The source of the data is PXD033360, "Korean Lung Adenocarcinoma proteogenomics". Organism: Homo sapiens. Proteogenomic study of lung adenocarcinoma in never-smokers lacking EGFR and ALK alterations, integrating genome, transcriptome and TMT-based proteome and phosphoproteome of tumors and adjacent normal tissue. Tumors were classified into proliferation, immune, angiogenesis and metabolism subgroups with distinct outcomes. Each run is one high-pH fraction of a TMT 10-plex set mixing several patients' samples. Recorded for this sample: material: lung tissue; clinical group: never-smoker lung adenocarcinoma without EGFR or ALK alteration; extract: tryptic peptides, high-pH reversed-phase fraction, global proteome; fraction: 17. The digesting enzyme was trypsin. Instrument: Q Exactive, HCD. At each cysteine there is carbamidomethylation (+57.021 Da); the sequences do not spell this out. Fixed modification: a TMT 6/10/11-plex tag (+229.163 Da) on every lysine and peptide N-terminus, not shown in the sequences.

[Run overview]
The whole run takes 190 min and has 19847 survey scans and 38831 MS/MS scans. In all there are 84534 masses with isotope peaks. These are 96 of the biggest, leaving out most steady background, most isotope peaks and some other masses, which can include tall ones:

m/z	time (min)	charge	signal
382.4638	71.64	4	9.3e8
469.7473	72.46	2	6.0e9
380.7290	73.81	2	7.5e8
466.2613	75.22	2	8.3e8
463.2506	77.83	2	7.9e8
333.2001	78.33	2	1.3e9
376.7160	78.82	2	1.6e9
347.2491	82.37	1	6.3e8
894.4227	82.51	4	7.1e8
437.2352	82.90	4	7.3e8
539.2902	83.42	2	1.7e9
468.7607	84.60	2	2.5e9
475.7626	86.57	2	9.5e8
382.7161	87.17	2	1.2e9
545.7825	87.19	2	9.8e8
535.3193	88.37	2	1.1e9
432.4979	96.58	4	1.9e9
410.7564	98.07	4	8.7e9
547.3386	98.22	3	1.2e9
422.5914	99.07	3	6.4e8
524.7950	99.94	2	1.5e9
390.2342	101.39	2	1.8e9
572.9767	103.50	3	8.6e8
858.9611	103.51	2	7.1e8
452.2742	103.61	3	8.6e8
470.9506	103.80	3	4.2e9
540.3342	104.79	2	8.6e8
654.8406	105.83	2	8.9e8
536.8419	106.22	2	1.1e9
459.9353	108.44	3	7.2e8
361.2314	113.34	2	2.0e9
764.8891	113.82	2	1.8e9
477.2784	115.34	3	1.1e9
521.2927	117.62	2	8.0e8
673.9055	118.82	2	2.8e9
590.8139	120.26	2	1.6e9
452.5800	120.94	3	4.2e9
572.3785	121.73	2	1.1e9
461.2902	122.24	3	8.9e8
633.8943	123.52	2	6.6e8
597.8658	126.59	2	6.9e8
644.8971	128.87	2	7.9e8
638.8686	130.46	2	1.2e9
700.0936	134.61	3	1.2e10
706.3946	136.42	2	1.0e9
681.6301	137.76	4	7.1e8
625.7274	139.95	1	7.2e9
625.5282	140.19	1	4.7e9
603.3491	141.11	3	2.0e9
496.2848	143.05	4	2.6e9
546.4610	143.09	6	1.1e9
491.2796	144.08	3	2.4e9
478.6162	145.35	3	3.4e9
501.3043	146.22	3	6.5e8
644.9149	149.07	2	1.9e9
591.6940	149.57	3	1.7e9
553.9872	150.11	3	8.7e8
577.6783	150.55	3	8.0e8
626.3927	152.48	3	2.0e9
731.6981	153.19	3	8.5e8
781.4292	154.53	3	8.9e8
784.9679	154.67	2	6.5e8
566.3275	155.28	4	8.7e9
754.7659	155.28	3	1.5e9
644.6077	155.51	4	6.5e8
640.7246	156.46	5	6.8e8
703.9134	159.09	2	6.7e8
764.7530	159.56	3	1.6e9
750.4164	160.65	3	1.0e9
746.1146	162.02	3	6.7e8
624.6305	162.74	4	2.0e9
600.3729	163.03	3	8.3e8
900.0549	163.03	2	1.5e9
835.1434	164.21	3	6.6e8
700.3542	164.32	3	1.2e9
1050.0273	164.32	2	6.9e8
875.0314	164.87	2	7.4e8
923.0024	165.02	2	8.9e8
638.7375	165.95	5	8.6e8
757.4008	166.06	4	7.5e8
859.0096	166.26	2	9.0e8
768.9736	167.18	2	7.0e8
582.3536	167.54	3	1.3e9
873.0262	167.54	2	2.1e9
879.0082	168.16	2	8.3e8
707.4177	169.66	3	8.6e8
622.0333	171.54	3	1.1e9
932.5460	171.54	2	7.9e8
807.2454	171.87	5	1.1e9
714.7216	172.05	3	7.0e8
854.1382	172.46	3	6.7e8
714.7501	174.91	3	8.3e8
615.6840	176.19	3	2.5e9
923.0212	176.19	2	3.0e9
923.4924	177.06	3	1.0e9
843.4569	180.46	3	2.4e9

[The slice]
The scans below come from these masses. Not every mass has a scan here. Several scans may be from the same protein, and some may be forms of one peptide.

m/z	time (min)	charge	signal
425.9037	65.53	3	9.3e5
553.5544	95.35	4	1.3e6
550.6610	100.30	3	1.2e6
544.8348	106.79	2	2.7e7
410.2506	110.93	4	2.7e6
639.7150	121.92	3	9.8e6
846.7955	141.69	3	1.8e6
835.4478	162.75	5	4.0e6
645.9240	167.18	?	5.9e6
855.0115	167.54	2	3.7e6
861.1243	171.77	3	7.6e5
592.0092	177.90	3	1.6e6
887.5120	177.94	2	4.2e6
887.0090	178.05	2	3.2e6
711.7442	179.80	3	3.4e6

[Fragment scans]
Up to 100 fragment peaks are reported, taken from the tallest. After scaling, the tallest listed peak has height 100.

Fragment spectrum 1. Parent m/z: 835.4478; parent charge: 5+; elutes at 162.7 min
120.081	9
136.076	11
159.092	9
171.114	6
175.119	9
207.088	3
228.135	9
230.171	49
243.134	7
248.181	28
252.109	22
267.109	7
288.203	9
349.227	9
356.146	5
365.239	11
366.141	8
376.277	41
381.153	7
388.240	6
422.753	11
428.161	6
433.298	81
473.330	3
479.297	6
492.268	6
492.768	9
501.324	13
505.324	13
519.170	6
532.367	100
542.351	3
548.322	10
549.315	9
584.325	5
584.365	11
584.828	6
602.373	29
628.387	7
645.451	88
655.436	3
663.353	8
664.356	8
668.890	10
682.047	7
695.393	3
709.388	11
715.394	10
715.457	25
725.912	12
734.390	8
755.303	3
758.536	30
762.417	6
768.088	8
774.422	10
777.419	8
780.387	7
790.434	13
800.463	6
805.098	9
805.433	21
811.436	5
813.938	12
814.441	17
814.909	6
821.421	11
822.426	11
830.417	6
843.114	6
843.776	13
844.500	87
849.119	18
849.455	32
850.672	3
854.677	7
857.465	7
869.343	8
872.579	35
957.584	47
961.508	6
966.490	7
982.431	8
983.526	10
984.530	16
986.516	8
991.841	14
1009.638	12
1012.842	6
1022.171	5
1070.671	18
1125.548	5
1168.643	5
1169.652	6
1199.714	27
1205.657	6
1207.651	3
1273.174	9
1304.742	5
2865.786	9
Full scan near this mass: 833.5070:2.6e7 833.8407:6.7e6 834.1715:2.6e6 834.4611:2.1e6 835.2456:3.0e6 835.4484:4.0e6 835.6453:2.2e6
Assignments: y1+ (376.277), y2+ (433.298), y5+ (758.536), y6+ (872.579), y7+ (1009.638), y7++ (505.324), y12++ (813.938), b2+ (388.240), b3+ (501.324), b4+ (602.373), b5+ (715.457), b6+ (844.500), b7+ (957.584), b8+ (1070.671), y12-NH3++ (805.433), b4-H2O+ (584.365), b17-NH3++ (1207.651), a3+ (473.330), internal PTCC (519.170), internal PTCCVH (755.303), imm. Y (136.076), imm. W (159.092), whole tag (230.171), y12++ 13C (814.441)
Interpretation: GTITLELLKHN(deam)EAYTWTNPTCCVHNVIIGK selected as M+2 0.50; else GTITLELLKHNEAYTWTN(deam)PTCCVHNVIIGK selected as M+2 0.35

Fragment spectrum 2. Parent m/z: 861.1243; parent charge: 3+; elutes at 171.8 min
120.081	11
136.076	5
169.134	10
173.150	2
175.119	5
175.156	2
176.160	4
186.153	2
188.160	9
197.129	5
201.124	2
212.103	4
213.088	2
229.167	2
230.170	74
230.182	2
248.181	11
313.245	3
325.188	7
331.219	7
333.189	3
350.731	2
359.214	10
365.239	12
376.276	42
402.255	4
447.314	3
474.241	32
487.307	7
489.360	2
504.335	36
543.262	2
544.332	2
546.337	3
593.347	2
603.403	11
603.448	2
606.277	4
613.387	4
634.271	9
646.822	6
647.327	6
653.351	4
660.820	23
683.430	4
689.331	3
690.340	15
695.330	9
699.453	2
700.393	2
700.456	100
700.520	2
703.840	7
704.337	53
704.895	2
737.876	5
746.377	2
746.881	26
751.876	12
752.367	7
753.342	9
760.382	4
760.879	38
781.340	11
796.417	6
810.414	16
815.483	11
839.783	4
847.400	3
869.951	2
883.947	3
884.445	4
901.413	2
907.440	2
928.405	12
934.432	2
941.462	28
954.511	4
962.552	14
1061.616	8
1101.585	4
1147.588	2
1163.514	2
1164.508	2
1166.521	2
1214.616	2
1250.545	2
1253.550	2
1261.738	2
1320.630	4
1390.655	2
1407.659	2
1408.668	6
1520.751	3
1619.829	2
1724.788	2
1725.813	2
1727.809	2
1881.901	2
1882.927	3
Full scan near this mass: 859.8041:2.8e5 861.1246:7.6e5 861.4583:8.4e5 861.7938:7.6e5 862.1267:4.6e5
Assignments: -
Interpretation: no confident match

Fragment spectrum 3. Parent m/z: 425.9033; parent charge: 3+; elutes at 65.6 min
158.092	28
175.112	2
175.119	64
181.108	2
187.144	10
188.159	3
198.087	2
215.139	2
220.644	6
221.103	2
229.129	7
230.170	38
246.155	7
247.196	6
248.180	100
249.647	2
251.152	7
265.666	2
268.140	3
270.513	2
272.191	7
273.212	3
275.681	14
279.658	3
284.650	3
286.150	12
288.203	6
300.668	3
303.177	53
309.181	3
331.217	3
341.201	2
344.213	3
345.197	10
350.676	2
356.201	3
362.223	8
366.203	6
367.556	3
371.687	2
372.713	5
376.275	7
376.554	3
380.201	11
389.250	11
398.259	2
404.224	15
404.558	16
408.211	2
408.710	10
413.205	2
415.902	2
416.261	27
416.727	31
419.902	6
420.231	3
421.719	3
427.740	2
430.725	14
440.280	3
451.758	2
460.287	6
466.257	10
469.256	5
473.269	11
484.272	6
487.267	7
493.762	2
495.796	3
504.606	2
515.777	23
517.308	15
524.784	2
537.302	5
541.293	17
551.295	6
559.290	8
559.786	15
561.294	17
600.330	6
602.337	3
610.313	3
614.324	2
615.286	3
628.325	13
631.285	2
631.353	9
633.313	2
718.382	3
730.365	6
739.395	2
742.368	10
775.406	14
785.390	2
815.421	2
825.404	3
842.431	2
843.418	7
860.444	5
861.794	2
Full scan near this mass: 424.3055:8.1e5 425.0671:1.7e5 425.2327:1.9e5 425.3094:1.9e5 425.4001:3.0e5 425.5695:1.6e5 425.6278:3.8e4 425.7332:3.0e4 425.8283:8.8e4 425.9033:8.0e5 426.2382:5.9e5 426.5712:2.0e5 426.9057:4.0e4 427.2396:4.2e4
Assignments: y1+ (175.119), y2+ (246.155), y3+ (303.177), y4+ (416.261), y5+ (517.308), y6+ (631.353), y7+ (718.382), y8+ (775.406), y9++ (466.257), b1+ (345.197), b2++ (251.152), b5++ (380.201), b6+ (860.444), b6++ (430.725), b7++ (487.267), b8++ (515.777), b9++ (551.295), y1-NH3+ (158.092), y2-NH3+ (229.129), y3-NH3+ (286.150), y6-NH3+ (614.324), b2-NH3+ (484.272), b3-NH3+ (541.293), b4-NH3+ (628.325), b5-NH3+ (742.368), b5-NH3++ (371.687), b6-H2O+ (842.431), b6-NH3+ (843.418), b6-H2O++ (421.719), p-H2O+++ (419.902), p-NH3+++ (420.231), internal TI-CO (187.144), internal TI (215.139), whole tag (230.170)
Interpretation: DRGSNTIGAR 0.99

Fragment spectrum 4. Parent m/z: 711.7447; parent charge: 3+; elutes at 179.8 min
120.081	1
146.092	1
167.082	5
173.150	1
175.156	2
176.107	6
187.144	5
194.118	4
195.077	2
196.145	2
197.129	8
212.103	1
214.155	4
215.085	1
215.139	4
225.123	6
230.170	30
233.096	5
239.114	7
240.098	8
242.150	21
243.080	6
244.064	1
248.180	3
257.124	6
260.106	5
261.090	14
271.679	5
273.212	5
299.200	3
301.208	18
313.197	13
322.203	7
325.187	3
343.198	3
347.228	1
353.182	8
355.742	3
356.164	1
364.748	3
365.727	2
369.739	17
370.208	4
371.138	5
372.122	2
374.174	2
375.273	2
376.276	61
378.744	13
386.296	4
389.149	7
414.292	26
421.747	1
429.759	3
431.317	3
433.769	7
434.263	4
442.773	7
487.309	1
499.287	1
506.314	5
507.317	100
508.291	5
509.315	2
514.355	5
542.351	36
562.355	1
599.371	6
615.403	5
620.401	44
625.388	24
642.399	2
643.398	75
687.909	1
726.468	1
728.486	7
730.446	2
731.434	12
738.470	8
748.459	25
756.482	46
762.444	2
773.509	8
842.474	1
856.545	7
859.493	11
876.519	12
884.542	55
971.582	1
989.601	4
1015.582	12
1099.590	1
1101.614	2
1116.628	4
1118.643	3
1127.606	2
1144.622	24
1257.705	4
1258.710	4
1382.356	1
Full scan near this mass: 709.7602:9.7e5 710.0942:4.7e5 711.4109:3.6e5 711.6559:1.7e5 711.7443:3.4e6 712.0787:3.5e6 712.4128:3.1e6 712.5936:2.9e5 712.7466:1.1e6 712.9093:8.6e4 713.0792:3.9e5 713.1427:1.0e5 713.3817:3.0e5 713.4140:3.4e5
Assignments: y1+ (376.276), y2+ (507.317), y3+ (620.401), y4+ (748.459), y5+ (876.519), y6+ (989.601), y7+ (1118.643), b1+ (301.208), b2+ (414.292), b3+ (542.351), b4+ (643.398), b5+ (756.482), b6+ (884.542), b7+ (1015.582), b8+ (1144.622), b9+ (1257.705), y4-H2O+ (730.446), y4-NH3+ (731.434), y5-NH3+ (859.493), y7-NH3+ (1101.614), b4-H2O+ (625.388), b5-H2O+ (738.470), b8-NH3+ (1127.606), a1+ (273.212), a2+ (386.296), a3+ (514.355), a4+ (615.403), a5+ (728.486), a6+ (856.545), a8+ (1116.628), internal TL-CO (187.144), internal TL-H2O (197.129), internal IQ-CO (214.155), internal TL (215.139), internal ME-CO (233.096), internal IQ (242.150), internal ME-H2O (243.080), internal QQ (257.124), internal QM (260.106), internal ME (261.090), internal IQT-H2O (325.187), internal IQT (343.198), internal MEL-H2O (356.164), internal LQQ (370.208), internal QME-H2O (371.138), internal MEL (374.174), internal QME (389.149), whole tag (230.170), b9+ 13C (1258.710)
Interpretation: AIQTLQMELQQIMK 0.99

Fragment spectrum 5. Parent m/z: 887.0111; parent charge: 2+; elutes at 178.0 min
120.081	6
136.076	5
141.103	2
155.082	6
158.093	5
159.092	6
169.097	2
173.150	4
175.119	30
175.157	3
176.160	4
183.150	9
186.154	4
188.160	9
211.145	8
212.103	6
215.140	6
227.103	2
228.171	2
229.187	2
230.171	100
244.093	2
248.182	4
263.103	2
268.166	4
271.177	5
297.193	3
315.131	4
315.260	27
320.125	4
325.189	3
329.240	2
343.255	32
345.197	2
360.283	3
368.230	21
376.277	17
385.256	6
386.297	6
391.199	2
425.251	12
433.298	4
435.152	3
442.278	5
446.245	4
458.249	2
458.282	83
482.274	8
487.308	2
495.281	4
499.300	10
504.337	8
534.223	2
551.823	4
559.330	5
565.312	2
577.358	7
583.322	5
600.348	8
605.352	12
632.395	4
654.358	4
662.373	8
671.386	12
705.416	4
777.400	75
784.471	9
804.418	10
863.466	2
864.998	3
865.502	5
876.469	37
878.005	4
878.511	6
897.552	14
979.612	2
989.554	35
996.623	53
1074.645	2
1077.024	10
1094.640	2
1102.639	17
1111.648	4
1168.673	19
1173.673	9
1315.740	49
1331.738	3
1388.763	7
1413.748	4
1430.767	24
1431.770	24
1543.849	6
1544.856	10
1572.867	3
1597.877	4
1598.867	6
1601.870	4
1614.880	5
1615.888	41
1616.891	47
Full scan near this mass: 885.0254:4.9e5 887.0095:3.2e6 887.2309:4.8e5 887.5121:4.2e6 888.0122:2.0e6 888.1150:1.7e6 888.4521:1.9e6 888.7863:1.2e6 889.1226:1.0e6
Assignments: y1+ (175.119), y3+ (385.256), y4+ (442.278), y5+ (499.300), y6+ (600.348), y7+ (671.386), y8+ (784.471), y9+ (897.552), y10+ (996.623), y11+ (1111.648), y12+ (1168.673), y13+ (1315.740), y14+ (1430.767), b1+ (343.255), b2+ (458.282), b3+ (605.352), b4+ (662.373), b5+ (777.400), b6+ (876.469), b7+ (989.554), b8+ (1102.639), b9+ (1173.673), b11+ (1331.738), b12+ (1388.763), y1-NH3+ (158.093), y2-NH3+ (271.177), y3-NH3+ (368.230), y4-NH3+ (425.251), y5-NH3+ (482.274), y6-NH3+ (583.322), y7-NH3+ (654.358), y14-NH3+ (1413.748), a1+ (315.260), a3+ (577.358), a8+ (1074.645), p-H2O++ (878.005), internal GP (155.082), internal PL-CO (183.150), internal PL (211.145), internal GGP (212.103), internal DF (263.103), internal GPL (268.166), internal DFG (320.125), internal GGPL (325.189), internal DFGD (435.152), imm. F (120.081), whole tag (230.171), p-H2O++ 13C (878.511), y14+ 13C (1431.770)
Interpretation: LDFGDVLLATGGPLR 0.99

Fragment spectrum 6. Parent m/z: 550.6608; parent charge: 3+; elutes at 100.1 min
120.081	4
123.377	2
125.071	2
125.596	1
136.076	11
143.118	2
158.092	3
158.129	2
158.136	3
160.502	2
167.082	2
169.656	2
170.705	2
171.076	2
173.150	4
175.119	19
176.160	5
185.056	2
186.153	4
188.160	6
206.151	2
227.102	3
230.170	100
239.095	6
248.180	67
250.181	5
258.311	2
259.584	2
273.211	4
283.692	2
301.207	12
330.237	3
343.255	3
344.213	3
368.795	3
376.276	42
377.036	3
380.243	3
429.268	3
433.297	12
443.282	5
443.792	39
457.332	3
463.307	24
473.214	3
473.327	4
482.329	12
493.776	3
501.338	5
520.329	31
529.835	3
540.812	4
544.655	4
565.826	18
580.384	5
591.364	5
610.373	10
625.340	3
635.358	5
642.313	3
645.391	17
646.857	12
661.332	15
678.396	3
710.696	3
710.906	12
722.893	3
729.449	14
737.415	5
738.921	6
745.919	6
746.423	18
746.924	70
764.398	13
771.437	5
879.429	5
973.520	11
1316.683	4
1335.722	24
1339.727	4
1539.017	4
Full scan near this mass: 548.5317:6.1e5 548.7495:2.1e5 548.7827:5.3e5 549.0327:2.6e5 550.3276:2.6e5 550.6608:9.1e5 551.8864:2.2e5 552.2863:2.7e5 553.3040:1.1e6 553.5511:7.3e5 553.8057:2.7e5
Assignments: y1+ (376.276), y2+ (433.297), y3+ (520.329), y4+ (635.358), y5+ (764.398), y6+ (879.429), b1+ (301.207), b4++ (443.792), b6++ (565.826), a1+ (273.211), p-H2O+++ (544.655), whole tag (230.170)
Interpretation: AKLDEDSGK 0.99

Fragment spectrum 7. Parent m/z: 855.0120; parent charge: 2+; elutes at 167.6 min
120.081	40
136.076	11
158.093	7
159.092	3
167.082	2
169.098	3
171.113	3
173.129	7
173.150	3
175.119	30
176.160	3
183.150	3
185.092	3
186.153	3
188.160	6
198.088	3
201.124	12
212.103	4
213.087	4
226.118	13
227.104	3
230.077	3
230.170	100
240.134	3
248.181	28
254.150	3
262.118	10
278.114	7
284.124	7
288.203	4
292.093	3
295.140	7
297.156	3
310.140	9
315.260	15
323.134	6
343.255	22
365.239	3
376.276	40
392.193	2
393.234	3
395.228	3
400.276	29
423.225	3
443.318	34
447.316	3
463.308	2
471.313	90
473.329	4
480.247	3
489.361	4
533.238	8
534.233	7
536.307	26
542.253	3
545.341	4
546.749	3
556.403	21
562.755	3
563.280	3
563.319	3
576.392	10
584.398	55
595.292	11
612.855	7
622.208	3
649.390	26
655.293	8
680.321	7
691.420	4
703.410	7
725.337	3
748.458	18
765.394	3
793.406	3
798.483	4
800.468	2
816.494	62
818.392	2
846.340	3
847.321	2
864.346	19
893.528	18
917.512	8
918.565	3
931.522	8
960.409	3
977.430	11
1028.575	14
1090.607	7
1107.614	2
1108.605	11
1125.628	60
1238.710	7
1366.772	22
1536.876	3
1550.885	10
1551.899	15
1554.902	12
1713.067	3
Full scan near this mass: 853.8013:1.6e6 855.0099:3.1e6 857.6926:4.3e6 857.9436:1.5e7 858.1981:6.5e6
Assignments: y1+ (175.119), y2+ (288.203), y5+ (545.341), y7+ (703.410), y8+ (816.494), y9+ (931.522), y10+ (1028.575), y11+ (1125.628), y11++ (563.319), y12+ (1238.710), y14+ (1366.772), b1+ (343.255), b2+ (400.276), b3+ (471.313), b4+ (584.398), b7+ (893.528), y1-NH3+ (158.093), y8-H2O+ (798.483), y11-H2O+ (1107.614), y11-NH3+ (1108.605), a1+ (315.260), a3+ (443.318), a4+ (556.403), internal IG (171.113), internal SL-CO (173.129), internal PD-CO (185.092), internal SL (201.124), internal PD (213.087), internal PPD (310.140), internal LPPD (423.225), internal PPDIG (480.247), whole tag (230.170)
Interpretation: LGALPPDIGTLGSLR 0.99

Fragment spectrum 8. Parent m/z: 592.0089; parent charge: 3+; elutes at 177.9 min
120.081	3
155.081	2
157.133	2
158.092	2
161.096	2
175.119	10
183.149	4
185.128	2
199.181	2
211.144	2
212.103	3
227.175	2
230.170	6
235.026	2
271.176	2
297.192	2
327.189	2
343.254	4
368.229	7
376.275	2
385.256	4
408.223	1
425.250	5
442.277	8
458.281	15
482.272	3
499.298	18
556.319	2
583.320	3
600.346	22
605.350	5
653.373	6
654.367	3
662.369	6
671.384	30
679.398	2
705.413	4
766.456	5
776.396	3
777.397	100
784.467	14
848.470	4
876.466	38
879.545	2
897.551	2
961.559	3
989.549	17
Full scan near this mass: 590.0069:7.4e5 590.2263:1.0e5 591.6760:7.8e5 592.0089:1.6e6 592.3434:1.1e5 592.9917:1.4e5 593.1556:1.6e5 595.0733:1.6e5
Assignments: y1+ (175.119), y3+ (385.256), y4+ (442.277), y5+ (499.298), y6+ (600.346), y7+ (671.384), y8+ (784.467), y9+ (897.551), b1+ (343.254), b2+ (458.281), b3+ (605.350), b4+ (662.369), b5+ (777.397), b6+ (876.466), b7+ (989.549), y1-NH3+ (158.092), y2-NH3+ (271.176), y3-NH3+ (368.229), y4-NH3+ (425.250), y5-NH3+ (482.272), y6-NH3+ (583.320), y7-H2O+ (653.373), y7-H2O++ (327.189), y8-H2O+ (766.456), y9-H2O+ (879.545), a6+ (848.470), a7+ (961.559), internal GP (155.081), internal LA-CO (157.133), internal PL-CO (183.149), internal LA (185.128), internal LL-CO (199.181), internal PL (211.144), internal GGP (212.103), internal LL (227.175), imm. F (120.081), whole tag (230.170)
Interpretation: LDFGDVLLATGGPLR selected as M+1 0.99

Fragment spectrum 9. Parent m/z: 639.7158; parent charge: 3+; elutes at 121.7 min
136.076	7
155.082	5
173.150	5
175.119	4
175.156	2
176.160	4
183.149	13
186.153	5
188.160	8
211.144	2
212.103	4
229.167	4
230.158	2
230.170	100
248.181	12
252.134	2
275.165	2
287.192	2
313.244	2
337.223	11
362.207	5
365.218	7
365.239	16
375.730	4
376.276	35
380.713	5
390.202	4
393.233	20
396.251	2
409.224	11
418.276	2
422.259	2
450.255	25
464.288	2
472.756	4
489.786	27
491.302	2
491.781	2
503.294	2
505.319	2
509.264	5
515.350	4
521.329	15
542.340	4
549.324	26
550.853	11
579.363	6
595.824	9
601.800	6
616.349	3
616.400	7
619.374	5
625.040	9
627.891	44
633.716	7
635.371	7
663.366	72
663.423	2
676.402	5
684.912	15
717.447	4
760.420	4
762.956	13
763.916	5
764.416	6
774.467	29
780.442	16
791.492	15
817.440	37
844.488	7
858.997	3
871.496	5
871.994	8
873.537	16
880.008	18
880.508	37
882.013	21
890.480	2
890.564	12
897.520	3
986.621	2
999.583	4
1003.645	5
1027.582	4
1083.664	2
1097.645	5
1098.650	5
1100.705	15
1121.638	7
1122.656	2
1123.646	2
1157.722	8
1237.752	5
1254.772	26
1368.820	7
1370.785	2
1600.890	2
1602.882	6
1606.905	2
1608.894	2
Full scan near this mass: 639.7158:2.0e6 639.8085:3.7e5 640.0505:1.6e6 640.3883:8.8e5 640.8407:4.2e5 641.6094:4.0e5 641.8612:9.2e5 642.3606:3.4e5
Assignments: y1+ (376.276), y5+ (791.492), y5++ (396.251), y6+ (890.564), y7+ (1003.645), y8+ (1100.705), y8++ (550.853), y9+ (1157.722), y9++ (579.363), y10+ (1254.772), y10++ (627.891), y11+ (1368.820), y11++ (684.912), y13++ (762.956), b1+ (393.233), b2+ (450.255), b3+ (549.324), b4+ (663.366), b5+ (760.420), b6+ (817.440), b8+ (1027.582), y2-NH3+ (515.350), y3-NH3+ (616.400), y4-NH3+ (717.447), y5-NH3+ (774.467), y6-NH3+ (873.537), y7-NH3+ (986.621), y8-NH3+ (1083.664), y8-NH3++ (542.340), y10-NH3+ (1237.752), y10-NH3++ (619.374), y11-NH3++ (676.402), a1+ (365.239), a2+ (422.259), a3+ (521.329), a4+ (635.371), a8+ (999.583), p-H2O+++ (633.716), internal PG (155.082), internal PI-CO (183.149), internal PI (211.144), internal NP (212.103), internal PGP (252.134), internal PGPI (365.218), internal PGPIV (464.288), imm. Y (136.076), whole tag (230.170)
Interpretation: YGVNPGPIVGTTRK 0.99

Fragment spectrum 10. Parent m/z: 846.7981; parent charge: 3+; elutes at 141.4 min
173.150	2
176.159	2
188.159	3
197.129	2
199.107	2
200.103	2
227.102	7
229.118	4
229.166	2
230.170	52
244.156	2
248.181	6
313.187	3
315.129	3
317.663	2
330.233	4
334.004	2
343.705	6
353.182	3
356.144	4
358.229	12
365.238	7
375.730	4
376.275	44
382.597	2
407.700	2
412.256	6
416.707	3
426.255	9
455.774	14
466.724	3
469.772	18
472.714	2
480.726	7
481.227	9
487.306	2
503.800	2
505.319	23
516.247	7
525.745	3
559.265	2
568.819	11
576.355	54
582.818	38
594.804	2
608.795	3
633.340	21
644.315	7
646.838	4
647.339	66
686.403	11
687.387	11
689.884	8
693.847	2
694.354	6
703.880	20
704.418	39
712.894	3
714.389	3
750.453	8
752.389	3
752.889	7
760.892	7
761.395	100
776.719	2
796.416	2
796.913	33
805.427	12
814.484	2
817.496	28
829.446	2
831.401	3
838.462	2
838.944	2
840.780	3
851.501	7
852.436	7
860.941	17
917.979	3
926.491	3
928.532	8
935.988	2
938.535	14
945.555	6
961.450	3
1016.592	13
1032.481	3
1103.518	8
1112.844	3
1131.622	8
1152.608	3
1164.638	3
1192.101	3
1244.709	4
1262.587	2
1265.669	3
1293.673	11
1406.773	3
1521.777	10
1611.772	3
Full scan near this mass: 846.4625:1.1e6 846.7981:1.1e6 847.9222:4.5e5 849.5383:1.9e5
Assignments: y1+ (376.275), y2+ (505.319), y3+ (576.355), y4+ (704.418), y5+ (817.496), y6+ (945.555), y7+ (1016.592), y8+ (1131.622), y9+ (1244.709), y2-H2O+ (487.306), y2-H2O++ (244.156), y4-H2O+ (686.403), y4-H2O++ (343.705), y6-NH3+ (928.532), b10-NH3++ (694.354), internal AQL (313.187), internal DAQ (315.129), internal PEE (356.144), whole tag (230.170)
Interpretation: ARQYTSPEEIDAQLQAEK selected as M+3 0.90

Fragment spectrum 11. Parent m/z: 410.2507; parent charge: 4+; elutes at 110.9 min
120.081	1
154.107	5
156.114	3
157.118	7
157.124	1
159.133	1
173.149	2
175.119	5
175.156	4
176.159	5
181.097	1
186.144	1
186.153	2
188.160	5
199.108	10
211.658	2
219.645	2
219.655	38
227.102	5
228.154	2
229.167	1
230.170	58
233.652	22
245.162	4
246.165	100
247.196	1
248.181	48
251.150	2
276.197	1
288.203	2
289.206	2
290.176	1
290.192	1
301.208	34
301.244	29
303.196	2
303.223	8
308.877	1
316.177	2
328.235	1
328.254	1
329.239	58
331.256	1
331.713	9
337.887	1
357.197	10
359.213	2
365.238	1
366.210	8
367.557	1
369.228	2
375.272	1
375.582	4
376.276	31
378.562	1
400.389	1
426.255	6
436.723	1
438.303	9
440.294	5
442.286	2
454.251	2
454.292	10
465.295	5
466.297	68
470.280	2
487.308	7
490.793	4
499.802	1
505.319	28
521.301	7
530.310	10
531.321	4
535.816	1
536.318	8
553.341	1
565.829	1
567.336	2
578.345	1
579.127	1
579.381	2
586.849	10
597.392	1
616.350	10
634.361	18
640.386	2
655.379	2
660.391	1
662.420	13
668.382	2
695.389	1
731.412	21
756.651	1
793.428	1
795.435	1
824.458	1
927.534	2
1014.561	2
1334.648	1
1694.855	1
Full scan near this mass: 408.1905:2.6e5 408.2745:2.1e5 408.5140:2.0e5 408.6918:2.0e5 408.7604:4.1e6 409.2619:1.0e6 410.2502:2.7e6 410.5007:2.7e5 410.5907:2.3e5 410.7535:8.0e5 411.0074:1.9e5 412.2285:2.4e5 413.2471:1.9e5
Assignments: -
Interpretation: unknown

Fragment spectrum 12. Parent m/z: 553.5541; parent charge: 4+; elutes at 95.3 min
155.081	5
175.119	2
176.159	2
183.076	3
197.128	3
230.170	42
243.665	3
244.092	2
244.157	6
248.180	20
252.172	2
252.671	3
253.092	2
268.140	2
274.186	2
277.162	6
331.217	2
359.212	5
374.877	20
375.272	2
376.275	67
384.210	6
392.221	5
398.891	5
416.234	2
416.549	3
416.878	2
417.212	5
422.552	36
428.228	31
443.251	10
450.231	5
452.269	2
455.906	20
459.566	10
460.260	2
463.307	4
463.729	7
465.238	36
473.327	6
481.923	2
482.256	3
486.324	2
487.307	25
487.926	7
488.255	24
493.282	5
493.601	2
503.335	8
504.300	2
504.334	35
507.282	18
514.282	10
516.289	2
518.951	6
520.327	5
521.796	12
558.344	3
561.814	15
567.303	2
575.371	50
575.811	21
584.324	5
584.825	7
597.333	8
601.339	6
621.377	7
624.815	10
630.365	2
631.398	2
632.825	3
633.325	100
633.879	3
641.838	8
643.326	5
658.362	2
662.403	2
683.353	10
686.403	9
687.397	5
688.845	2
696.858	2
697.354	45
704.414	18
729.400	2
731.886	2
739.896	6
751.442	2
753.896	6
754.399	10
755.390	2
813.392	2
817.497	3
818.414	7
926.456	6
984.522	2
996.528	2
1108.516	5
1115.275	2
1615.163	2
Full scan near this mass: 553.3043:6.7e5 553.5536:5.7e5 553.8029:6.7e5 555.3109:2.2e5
Assignments: y1+ (376.275), y2+ (504.334), y2++ (252.671), y3+ (575.371), y4+ (704.414), y5+ (817.497), b1+ (359.212), b2+ (488.255), b3+ (601.339), b4+ (729.400), b5++ (443.251), b6++ (507.282), b7++ (575.811), b7+++ (384.210), b8++ (633.325), b8+++ (422.552), b9++ (697.354), b9+++ (465.238), b10++ (753.896), b11++ (818.414), y2-H2O+ (486.324), y2-NH3+ (487.307), y2-NH3++ (244.157), y3-NH3+ (558.344), y4-H2O+ (686.403), b6-NH3+ (996.528), b7-NH3++ (567.303), b8-NH3++ (624.815), b9-NH3++ (688.845), a1+ (331.217), a2+ (460.260), internal DQ (244.092), internal HD (253.092), whole tag (230.170), b10++ 13C (754.399)
Interpretation: EELQRQHDQLEAQK selected as M+1 0.99

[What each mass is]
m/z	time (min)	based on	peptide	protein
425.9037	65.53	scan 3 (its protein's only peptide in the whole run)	DRGSNTIGAR	KCNQ1 (rests on one peptide)
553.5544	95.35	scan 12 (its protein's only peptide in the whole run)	EELQRQHDQLEAQK selected as M+1	NUCB2 (rests on one peptide)
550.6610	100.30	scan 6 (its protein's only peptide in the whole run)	AKLDEDSGK	OSBPL2 (rests on one peptide)
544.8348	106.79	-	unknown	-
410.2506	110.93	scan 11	unknown	-
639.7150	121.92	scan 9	YGVNPGPIVGTTRK	TMPO
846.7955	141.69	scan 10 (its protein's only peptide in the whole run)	ARQYTSPEEIDAQLQAEK selected as M+3	PDAP1 (rests on one peptide)
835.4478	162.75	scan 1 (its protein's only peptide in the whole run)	GTITLELLKHN(deam)EAYTWTNPTCCVHNVIIGK selected as M+2 (uncertain)	OSBPL2 (rests on one peptide)
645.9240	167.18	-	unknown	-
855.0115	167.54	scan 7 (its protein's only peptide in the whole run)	LGALPPDIGTLGSLR	LRCH4 (rests on one peptide)
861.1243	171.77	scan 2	unknown	-
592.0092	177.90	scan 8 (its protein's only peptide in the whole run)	LDFGDVLLATGGPLR selected as M+1	PRF1 (rests on one peptide)
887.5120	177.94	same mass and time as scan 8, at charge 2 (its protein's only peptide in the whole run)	LDFGDVLLATGGPLR selected as M+1	PRF1 (rests on one peptide)
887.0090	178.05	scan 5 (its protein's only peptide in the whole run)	LDFGDVLLATGGPLR	PRF1 (rests on one peptide)
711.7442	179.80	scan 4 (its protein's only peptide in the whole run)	AIQTLQMELQQIMK	GFPT2 (rests on one peptide)

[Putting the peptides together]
- Scans 1 and 6: 2 peptides of Oxysterol-binding protein-related protein 2 (OSBPL2, Q9H1P3). These scans cover residues 217-246 and 330-338 of its 480 residues.